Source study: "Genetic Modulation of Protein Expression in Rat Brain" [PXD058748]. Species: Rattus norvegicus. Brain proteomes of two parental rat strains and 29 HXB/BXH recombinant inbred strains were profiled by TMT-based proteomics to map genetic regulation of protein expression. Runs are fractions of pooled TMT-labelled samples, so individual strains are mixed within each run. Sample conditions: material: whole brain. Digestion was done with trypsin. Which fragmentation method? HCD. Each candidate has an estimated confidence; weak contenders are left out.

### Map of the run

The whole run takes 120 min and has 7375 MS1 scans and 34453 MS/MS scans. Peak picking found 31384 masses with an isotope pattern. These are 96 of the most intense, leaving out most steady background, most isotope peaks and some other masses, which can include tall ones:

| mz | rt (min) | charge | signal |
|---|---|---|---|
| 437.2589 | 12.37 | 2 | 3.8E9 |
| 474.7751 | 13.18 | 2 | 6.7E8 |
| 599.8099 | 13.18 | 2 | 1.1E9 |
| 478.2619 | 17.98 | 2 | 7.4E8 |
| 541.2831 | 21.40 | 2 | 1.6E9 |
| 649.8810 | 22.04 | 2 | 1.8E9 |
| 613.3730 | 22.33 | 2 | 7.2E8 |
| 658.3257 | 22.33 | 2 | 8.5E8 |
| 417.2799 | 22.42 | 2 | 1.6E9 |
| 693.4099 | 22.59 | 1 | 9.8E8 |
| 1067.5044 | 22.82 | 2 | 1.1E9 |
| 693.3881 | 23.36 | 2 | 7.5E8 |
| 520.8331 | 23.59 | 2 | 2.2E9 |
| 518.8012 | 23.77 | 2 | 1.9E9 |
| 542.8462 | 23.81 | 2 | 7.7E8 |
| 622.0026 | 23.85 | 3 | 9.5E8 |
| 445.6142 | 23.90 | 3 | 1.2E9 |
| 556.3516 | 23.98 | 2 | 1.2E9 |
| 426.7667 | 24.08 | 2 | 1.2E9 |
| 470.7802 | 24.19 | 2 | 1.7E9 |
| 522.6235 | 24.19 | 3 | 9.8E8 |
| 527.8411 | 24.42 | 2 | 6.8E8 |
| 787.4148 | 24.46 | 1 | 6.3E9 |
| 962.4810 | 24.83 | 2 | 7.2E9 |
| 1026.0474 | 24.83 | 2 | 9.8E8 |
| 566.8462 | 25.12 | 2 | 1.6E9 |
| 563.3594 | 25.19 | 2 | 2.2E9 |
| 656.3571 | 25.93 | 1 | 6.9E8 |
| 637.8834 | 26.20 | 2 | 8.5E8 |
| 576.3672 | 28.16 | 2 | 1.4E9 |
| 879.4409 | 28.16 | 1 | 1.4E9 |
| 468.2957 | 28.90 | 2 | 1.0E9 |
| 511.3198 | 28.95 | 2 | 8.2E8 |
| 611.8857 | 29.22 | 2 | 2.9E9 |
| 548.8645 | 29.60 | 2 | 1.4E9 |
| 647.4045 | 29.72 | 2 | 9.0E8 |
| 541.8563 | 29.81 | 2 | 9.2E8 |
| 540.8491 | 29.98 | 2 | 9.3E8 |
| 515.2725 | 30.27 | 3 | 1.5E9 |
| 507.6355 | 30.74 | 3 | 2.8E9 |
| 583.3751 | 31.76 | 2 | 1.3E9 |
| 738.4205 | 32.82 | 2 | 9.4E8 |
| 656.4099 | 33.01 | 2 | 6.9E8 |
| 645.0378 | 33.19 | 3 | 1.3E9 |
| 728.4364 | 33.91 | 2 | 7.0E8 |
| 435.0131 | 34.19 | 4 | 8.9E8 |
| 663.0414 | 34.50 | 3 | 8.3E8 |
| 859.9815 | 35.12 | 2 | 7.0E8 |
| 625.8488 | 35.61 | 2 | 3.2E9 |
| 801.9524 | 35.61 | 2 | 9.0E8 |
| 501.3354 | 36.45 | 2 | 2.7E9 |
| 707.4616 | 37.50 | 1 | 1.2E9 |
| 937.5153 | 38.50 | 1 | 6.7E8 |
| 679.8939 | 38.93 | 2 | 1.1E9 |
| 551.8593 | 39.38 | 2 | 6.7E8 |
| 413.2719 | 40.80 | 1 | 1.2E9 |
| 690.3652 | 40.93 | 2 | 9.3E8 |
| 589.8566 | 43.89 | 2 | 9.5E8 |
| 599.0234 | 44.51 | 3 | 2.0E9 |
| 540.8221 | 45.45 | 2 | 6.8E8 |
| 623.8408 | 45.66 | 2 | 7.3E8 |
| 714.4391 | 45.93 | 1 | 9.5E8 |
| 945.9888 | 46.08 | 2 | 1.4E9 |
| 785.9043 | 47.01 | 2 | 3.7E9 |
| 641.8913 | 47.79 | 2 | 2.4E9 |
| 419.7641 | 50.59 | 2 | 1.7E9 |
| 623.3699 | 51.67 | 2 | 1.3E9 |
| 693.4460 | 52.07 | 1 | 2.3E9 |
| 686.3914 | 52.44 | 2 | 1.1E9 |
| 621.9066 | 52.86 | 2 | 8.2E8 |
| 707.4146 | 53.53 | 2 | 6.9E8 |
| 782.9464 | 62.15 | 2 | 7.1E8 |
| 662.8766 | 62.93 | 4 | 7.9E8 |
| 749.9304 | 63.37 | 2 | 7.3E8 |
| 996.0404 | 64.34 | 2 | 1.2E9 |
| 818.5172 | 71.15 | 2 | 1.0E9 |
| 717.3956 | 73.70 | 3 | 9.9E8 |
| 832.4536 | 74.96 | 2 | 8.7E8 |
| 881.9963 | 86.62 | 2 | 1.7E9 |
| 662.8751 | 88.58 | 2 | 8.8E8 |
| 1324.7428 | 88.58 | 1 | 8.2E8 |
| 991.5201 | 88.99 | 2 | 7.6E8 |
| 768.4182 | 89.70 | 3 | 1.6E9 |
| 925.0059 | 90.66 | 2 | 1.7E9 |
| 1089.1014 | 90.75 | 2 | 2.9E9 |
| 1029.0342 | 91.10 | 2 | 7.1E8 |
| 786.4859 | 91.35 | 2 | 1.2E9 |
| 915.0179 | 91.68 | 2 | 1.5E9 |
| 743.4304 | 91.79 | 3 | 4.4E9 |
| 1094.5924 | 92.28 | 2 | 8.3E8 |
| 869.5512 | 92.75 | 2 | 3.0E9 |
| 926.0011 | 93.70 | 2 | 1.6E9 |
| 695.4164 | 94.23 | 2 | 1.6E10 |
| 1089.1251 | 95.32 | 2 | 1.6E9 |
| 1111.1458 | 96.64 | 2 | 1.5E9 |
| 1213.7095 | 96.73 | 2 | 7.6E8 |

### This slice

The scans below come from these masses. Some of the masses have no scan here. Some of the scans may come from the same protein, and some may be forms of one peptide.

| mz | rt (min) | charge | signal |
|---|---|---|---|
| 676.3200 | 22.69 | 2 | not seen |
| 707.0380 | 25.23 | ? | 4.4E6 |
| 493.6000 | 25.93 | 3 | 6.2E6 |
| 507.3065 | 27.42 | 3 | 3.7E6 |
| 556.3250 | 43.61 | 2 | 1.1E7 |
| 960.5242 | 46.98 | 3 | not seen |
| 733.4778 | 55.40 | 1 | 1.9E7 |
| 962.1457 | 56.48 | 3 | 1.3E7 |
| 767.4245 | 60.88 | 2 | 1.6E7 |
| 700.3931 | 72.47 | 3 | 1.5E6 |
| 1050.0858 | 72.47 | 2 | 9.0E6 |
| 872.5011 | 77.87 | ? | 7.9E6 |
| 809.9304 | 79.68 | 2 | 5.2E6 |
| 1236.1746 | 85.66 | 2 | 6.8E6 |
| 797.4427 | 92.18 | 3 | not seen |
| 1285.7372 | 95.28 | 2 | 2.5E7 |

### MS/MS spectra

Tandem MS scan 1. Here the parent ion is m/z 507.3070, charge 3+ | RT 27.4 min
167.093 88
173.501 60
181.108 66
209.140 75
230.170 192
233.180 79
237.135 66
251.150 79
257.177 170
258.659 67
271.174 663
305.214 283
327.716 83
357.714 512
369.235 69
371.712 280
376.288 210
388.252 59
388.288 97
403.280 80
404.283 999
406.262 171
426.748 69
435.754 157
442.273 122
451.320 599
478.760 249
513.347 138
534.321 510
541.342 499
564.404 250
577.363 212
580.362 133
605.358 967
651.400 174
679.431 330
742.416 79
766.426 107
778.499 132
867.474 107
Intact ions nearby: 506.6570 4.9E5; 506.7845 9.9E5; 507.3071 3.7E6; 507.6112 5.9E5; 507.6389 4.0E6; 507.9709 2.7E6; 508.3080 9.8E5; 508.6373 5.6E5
Sequences that fit:
#1 [TMTpro]-TQAHVDLK[TMTpro]: confident, 99%
Protein: Family with sequence similarity 217, member B (Fam217b, D3ZSF0)
Explained peaks: 451.320 (y(1)) | 564.404 (y(2)) | 679.431 (y(3)) | 778.499 (y(4)) | 406.262 (b(1)) | 534.321 (b(2)) | 605.358 (b(3)) | 742.416 (b(4)) | 371.712 (b(4)(2+)) | 478.760 (b(6)(2+)) | 577.363 (a(3)) | 209.140 (HV-CO internal) | 237.135 (HV internal) | 305.214 (tag ion)

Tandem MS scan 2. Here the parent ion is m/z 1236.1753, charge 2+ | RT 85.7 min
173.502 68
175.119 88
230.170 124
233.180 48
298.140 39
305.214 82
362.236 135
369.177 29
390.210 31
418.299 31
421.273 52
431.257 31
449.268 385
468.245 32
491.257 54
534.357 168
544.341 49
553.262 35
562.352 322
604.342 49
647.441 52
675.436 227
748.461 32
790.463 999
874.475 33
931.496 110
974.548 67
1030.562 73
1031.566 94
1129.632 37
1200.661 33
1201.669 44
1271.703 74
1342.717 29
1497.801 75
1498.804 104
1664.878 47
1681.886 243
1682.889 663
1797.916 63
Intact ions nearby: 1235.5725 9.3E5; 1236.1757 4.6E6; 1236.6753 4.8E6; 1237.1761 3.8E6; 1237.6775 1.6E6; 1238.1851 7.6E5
Sequences that fit:
#1 [TMTpro]-GSILDPSPEAAVVGGNVLTSQR: confident, 99%
Protein: 5-oxoprolinase (Oplah, P97608)
Explained peaks: 175.119 (y(1)) | 390.210 (y(3)) | 491.257 (y(4)) | 604.342 (y(5)) | 874.475 (y(8)) | 931.496 (y(9)) | 1030.562 (y(10)) | 1129.632 (y(11)) | 1497.801 (y(15)) | 1681.886 (y(17)) | 362.236 (b(1)) | 449.268 (b(2)) | 562.352 (b(3)) | 675.436 (b(4)) | 790.463 (b(5)) | 974.548 (b(7)) | 1342.717 (b(11)) | 431.257 (b(2)-H2O) | 544.341 (b(3)-H2O) | 421.273 (a(2)) | 534.357 (a(3)) | 647.441 (a(4)) | 298.140 (PEA internal) | 369.177 (PEAA internal) | 468.245 (PEAAV internal) | 553.262 (PSPEAA internal) | 305.214 (tag ion) | 1498.804 (y(15) M+1)

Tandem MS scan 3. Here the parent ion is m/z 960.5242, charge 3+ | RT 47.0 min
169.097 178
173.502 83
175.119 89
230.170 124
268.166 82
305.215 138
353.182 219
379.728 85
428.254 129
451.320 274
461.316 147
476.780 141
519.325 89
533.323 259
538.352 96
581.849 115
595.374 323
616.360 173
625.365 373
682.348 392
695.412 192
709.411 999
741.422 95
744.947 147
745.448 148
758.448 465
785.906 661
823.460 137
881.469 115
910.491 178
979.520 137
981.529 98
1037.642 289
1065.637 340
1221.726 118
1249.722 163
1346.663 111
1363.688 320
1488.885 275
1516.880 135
Sequences that fit:
#1 [TMTpro]-RPAEPPLPSPAVPGGGNASNNGSK[TMTpro]: confident, 99%
Protein: Ribonucleoprotein PTB-binding 1 (Raver1, Q5XI28)
Explained peaks: 451.320 (y(1)) | 538.352 (y(2)) | 595.374 (y(3)) | 709.411 (y(4)) | 823.460 (y(5)) | 910.491 (y(6)) | 981.529 (y(7)) | 1363.688 (y(12)) | 682.348 (y(12)(2+)) | 461.316 (b(1)) | 758.448 (b(4)) | 379.728 (b(4)(2+)) | 428.254 (b(5)(2+)) | 476.780 (b(6)(2+)) | 1065.637 (b(7)) | 533.323 (b(7)(2+)) | 581.849 (b(8)(2+)) | 1249.722 (b(9)) | 625.365 (b(9)(2+)) | 1516.880 (b(12)) | 1346.663 (y(12)-NH3) | 741.422 (b(4)-NH3) | 616.360 (b(9)-H2O(2+)) | 1037.642 (a(7)) | 1221.726 (a(9)) | 1488.885 (a(12)) | 169.097 (PA internal) | 268.166 (PAV internal) | 353.182 (PSPA internal) | 305.215 (tag ion)

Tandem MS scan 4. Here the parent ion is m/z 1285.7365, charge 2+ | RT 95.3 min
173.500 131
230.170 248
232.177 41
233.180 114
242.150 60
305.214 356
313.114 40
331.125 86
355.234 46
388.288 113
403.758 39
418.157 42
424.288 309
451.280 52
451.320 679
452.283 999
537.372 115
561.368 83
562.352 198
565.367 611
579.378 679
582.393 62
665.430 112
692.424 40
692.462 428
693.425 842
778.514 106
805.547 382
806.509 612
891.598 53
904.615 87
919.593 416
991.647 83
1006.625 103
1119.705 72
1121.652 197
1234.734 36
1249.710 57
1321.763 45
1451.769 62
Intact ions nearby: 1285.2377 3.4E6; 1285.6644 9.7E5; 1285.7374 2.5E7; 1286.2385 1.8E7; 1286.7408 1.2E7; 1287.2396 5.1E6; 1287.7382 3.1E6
Sequences that fit:
#1 [TMTpro]-FIQLLSDQSDQSVLIQK[TMTpro]: confident, 99%
Protein: Importin 7 (Predicted), isoform CRA_c (Ipo7, A6I801)
Explained peaks: 451.320 (y(1)) | 579.378 (y(2)) | 692.462 (y(3)) | 805.547 (y(4)) | 904.615 (y(5)) | 991.647 (y(6)) | 1119.705 (y(7)) | 1234.734 (y(8)) | 1321.763 (y(9)) | 452.283 (b(1)) | 565.367 (b(2)) | 693.425 (b(3)) | 806.509 (b(4)) | 919.593 (b(5)) | 1006.625 (b(6)) | 1121.652 (b(7)) | 1249.710 (b(8)) | 1451.769 (b(10)) | 561.368 (y(2)-H2O) | 562.352 (y(2)-NH3) | 424.288 (a(1)) | 537.372 (a(2)) | 665.430 (a(3)) | 778.514 (a(4)) | 891.598 (a(5)) | 242.150 (IQ internal) | 313.114 (SDQ-H2O internal) | 331.125 (SDQ internal) | 355.234 (IQL internal) | 418.157 (SDQS internal) | 305.214 (tag ion)

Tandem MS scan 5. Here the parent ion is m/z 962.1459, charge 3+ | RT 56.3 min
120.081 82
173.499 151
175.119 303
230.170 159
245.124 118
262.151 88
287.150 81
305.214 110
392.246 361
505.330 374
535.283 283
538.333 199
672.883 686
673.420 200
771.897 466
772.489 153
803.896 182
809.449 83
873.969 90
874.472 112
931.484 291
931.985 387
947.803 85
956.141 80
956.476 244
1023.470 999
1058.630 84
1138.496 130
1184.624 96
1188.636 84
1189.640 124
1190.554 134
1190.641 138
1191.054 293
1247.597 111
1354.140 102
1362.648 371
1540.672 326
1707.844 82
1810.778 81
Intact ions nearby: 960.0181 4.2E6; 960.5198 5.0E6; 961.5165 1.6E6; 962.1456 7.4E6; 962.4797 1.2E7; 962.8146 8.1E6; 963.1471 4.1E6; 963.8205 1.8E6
Sequences that fit:
#1 [TMTpro]-SLPAVFRPGDSSVEDGQSSEATTSR: confident, 99%
Protein: Small G protein signaling modulator 1 (Sgsm1, A0A8I6A6E1)
Explained peaks: 175.119 (y(1)) | 262.151 (y(2)) | 535.283 (y(5)) | 1023.470 (y(10)) | 1138.496 (y(11)) | 1540.672 (y(15)) | 1190.554 (y(23)(2+)) | 392.246 (b(1)) | 505.330 (b(2)) | 673.420 (b(4)) | 772.489 (b(5)) | 538.333 (b(7)(2+)) | 672.883 (b(10)(2+)) | 809.449 (b(13)(2+)) | 873.969 (b(14)(2+)) | 931.484 (b(15)(2+)) | 245.124 (y(2)-NH3) | 1058.630 (b(7)-NH3) | 956.141 (precursor-H2O(3+)) | 956.476 (precursor-NH3(3+)) | 120.081 (imm(F)) | 305.214 (tag ion) | 874.472 (b(14)(2+) M+1) | 931.985 (b(15)(2+) M+1) | 1191.054 (y(23)(2+) M+1)

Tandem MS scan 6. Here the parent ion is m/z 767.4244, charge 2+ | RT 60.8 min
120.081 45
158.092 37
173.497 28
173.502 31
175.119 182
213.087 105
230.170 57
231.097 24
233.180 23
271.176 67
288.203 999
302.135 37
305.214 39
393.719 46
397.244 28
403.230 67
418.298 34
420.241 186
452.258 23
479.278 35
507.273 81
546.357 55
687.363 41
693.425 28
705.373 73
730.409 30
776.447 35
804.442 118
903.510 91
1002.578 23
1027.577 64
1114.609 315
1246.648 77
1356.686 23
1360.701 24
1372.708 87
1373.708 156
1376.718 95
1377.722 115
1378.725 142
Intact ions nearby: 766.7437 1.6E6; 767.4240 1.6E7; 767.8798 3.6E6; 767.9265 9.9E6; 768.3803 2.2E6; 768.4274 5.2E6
Sequences that fit:
#1 [TMTpro]-DSPTVVVEDLR: confident, 99%
Protein: Arf-GAP with coiled-coil, ANK repeat and PH domain-containing protein 2 (Acap2, Q5FVC7)
Explained peaks: 175.119 (y(1)) | 288.203 (y(2)) | 403.230 (y(3)) | 730.409 (y(6)) | 1027.577 (y(9)) | 1114.609 (y(10)) | 420.241 (b(1)) | 507.273 (b(2)) | 705.373 (b(4)) | 804.442 (b(5)) | 903.510 (b(6)) | 1002.578 (b(7)) | 1246.648 (b(9)) | 158.092 (y(1)-NH3) | 271.176 (y(2)-NH3) | 687.363 (b(4)-H2O) | 479.278 (a(2)) | 776.447 (a(5)) | 397.244 (PTVV internal) | 305.214 (tag ion)

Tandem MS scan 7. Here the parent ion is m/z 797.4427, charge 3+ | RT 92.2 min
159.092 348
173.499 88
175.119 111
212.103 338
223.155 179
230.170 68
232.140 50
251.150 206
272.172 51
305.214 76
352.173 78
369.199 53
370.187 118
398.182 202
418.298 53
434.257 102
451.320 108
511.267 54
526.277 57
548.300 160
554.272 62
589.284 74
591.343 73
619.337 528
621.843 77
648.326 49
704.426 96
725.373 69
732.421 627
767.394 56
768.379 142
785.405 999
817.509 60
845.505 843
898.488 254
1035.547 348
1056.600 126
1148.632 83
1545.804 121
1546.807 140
Sequences that fit:
#1 [TMTpro]-ENALLPNWLHLPVGYHGR: confident, 99%
Protein: Fumarylacetoacetase (Fah, P25093)
Explained peaks: 175.119 (y(1)) | 232.140 (y(2)) | 369.199 (y(3)) | 589.284 (y(5)) | 785.405 (y(7)) | 898.488 (y(8)) | 1035.547 (y(9)) | 1148.632 (y(10)) | 1545.804 (y(13)) | 434.257 (b(1)) | 548.300 (b(2)) | 619.337 (b(3)) | 732.421 (b(4)) | 845.505 (b(5)) | 1056.600 (b(7)) | 352.173 (y(3)-NH3) | 768.379 (y(7)-NH3) | 591.343 (a(3)) | 704.426 (a(4)) | 817.509 (a(5)) | 212.103 (PN internal) | 223.155 (LH-CO internal) | 251.150 (LH internal) | 398.182 (PNW internal) | 511.267 (LPNW internal) | 554.272 (PVGYH internal) | 648.326 (PNWLH internal) | 159.092 (imm(W)) | 305.214 (tag ion) | 1546.807 (y(13) M+1)

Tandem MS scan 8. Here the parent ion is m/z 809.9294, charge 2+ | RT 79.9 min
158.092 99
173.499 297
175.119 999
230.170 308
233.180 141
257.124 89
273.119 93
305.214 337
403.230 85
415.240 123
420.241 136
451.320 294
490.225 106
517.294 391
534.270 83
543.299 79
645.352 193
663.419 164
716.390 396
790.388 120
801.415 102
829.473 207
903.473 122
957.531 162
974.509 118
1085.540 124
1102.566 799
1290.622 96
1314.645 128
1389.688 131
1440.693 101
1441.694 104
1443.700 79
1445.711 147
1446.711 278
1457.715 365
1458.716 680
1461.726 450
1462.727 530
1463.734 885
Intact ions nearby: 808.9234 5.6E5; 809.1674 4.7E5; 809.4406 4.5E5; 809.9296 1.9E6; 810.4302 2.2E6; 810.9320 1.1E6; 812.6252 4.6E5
Sequences that fit:
#1 [TMTpro]-PDQALQQMLDR: confident, 99%
Protein: E3 ubiquitin-protein ligase MARCHF5 (Marchf5, B0BNF6)
Explained peaks: 175.119 (y(1)) | 403.230 (y(3)) | 534.270 (y(4)) | 790.388 (y(6)) | 903.473 (y(7)) | 974.509 (y(8)) | 1102.566 (y(9)) | 517.294 (b(2)) | 645.352 (b(3)) | 716.390 (b(4)) | 829.473 (b(5)) | 957.531 (b(6)) | 158.092 (y(1)-NH3) | 273.119 (y(2)-NH3) | 1085.540 (y(9)-NH3) | 801.415 (precursor-NH3(2+)) | 257.124 (QQ internal) | 305.214 (tag ion)

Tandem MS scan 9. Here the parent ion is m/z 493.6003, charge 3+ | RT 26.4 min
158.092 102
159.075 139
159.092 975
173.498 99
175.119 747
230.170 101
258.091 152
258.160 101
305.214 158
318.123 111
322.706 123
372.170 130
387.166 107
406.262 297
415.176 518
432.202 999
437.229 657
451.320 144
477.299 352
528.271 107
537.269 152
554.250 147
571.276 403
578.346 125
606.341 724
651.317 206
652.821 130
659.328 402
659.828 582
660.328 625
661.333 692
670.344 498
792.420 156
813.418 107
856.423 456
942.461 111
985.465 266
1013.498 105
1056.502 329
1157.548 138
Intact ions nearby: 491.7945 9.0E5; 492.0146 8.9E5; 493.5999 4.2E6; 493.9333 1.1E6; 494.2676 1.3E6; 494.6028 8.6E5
Sequences that fit:
#1 [TMTpro]-TAEWVRPC[Carbamidomethyl]R: confident, 99%
Protein: E3 ubiquitin-protein ligase MARCHF5 (Marchf5, B0BNF6)
Explained peaks: 175.119 (y(1)) | 432.202 (y(3)) | 437.229 (y(6)(2+)) | 537.269 (y(8)(2+)) | 406.262 (b(1)) | 477.299 (b(2)) | 606.341 (b(3)) | 792.420 (b(4)) | 158.092 (y(1)-NH3) | 318.123 (y(2)-NH3) | 415.176 (y(3)-NH3) | 571.276 (y(4)-NH3) | 670.344 (y(5)-NH3) | 856.423 (y(6)-NH3) | 985.465 (y(7)-NH3) | 1056.502 (y(8)-NH3) | 578.346 (a(3)) | 258.091 (PC[Carbamidomethyl] internal) | 387.166 (AEW internal) | 159.092 (imm(W)) | 305.214 (tag ion)

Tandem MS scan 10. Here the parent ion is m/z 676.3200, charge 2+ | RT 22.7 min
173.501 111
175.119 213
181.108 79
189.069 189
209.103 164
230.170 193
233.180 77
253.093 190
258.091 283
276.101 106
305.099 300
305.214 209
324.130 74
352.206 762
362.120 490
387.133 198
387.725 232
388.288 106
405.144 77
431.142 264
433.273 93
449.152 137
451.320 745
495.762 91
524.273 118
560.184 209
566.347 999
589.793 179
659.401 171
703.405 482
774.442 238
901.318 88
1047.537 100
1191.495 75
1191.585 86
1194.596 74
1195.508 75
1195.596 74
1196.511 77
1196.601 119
Sequences that fit:
#1 [Acetyl]-MMGSEAHDK[TMTpro]: confident, 99%
Protein: Mitochondrial nicotinamide adenine dinucleotide transporter SLC25A51 (Slc25a51, Q52KK3)
Explained peaks: 451.320 (y(1)) | 566.347 (y(2)) | 703.405 (y(3)) | 774.442 (y(4)) | 387.725 (y(4)(2+)) | 495.762 (y(6)(2+)) | 1047.537 (y(7)) | 524.273 (y(7)(2+)) | 589.793 (y(8)(2+)) | 305.099 (b(2)) | 362.120 (b(3)) | 449.152 (b(4)) | 901.318 (b(8)) | 431.142 (b(4)-H2O) | 560.184 (b(5)-H2O) | 181.108 (AH-CO internal) | 189.069 (MG internal) | 209.103 (AH internal) | 253.093 (HD internal) | 258.091 (MGS-H2O internal) | 276.101 (MGS internal) | 324.130 (AHD internal) | 405.144 (MGSE internal) | 305.214 (tag ion)

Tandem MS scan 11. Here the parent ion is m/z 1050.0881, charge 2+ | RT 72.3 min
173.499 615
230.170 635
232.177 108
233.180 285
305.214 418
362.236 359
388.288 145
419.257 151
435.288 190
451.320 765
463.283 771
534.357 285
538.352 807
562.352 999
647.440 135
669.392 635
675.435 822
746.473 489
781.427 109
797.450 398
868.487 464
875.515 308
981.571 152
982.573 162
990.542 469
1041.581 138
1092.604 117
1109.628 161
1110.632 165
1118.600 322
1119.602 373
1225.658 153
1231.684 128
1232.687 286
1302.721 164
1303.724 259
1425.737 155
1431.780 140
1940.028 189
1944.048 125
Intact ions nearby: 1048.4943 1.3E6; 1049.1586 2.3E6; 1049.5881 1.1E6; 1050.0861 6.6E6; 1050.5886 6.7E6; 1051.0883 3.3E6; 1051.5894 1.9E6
Sequences that fit:
#1 [TMTpro]-GTVLAEDQLAQMSK[TMTpro]: confident, 99%
Protein: Vacuolar-sorting protein SNF8 (Snf8, Q5RK19)
Explained peaks: 451.320 (y(1)) | 538.352 (y(2)) | 669.392 (y(3)) | 797.450 (y(4)) | 868.487 (y(5)) | 981.571 (y(6)) | 1109.628 (y(7)) | 362.236 (b(1)) | 463.283 (b(2)) | 562.352 (b(3)) | 675.435 (b(4)) | 746.473 (b(5)) | 875.515 (b(6)) | 990.542 (b(7)) | 1118.600 (b(8)) | 1231.684 (b(9)) | 1302.721 (b(10)) | 1092.604 (y(7)-NH3) | 435.288 (a(2)) | 534.357 (a(3)) | 647.440 (a(4)) | 1041.581 (precursor-NH3(2+)) | 305.214 (tag ion) | 982.573 (y(6) M+1) | 1110.632 (y(7) M+1) | 1119.602 (b(8) M+1) | 1303.724 (b(10) M+1)

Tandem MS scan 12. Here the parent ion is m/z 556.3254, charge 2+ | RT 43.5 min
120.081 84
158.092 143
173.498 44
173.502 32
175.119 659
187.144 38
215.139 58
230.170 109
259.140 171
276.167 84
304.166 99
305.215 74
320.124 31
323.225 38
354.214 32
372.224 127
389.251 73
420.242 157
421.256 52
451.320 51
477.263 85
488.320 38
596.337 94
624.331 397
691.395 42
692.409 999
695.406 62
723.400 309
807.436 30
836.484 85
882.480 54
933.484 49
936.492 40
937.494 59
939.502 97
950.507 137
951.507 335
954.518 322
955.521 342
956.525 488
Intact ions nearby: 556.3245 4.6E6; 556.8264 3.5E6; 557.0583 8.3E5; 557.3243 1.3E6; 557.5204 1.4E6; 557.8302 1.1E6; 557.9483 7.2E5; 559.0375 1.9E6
Sequences that fit:
#1 [TMTpro]-DGFVLTR: confident, 98%
Protein: Spectrin, beta, non-erythrocytic 4 (Sptbn4, A0A0G2K677)
Explained peaks: 175.119 (y(1)) | 276.167 (y(2)) | 389.251 (y(3)) | 488.320 (y(4)) | 692.409 (y(6)) | 420.242 (b(1)) | 477.263 (b(2)) | 624.331 (b(3)) | 723.400 (b(4)) | 836.484 (b(5)) | 158.092 (y(1)-NH3) | 259.140 (y(2)-NH3) | 372.224 (y(3)-NH3) | 596.337 (a(3)) | 695.406 (a(4)) | 187.144 (LT-CO internal) | 215.139 (LT internal) | 304.166 (GFV internal) | 120.081 (imm(F)) | 305.215 (tag ion)

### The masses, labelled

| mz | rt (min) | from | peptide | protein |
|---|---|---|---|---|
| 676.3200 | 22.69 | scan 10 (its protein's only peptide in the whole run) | [Acetyl]-MMGSEAHDK[TMTpro] | Slc25a51 (rests on one peptide) |
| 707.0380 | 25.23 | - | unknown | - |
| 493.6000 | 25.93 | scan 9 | [TMTpro]-TAEWVRPC[Carbamidomethyl]R | Marchf5 |
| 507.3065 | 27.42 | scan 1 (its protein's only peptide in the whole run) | [TMTpro]-TQAHVDLK[TMTpro] | Fam217b (rests on one peptide) |
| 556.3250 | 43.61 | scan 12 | [TMTpro]-DGFVLTR | Sptbn4 |
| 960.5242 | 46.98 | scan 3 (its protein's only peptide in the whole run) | [TMTpro]-RPAEPPLPSPAVPGGGNASNNGSK[TMTpro] | Raver1 (rests on one peptide) |
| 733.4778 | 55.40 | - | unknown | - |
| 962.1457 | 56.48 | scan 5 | [TMTpro]-SLPAVFRPGDSSVEDGQSSEATTSR | Sgsm1 |
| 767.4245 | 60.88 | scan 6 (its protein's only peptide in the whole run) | [TMTpro]-DSPTVVVEDLR | Acap2 (rests on one peptide) |
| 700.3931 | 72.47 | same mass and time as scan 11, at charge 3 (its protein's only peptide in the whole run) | [TMTpro]-GTVLAEDQLAQMSK[TMTpro] | Snf8 (rests on one peptide) |
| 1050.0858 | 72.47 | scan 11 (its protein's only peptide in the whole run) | [TMTpro]-GTVLAEDQLAQMSK[TMTpro] | Snf8 (rests on one peptide) |
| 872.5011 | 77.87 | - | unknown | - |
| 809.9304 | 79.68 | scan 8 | [TMTpro]-PDQALQQMLDR | Marchf5 |
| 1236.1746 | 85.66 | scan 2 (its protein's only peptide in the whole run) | [TMTpro]-GSILDPSPEAAVVGGNVLTSQR | Oplah (rests on one peptide) |
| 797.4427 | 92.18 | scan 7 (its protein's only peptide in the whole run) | [TMTpro]-ENALLPNWLHLPVGYHGR | Fah (rests on one peptide) |
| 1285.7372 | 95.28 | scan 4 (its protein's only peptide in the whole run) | [TMTpro]-FIQLLSDQSDQSVLIQK[TMTpro] | Ipo7 (rests on one peptide) |

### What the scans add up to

- Scans 8 and 9: 2 peptides of E3 ubiquitin-protein ligase MARCHF5 (Marchf5, B0BNF6). These scans cover residues 2-12 and 26-34 of its 278 residues.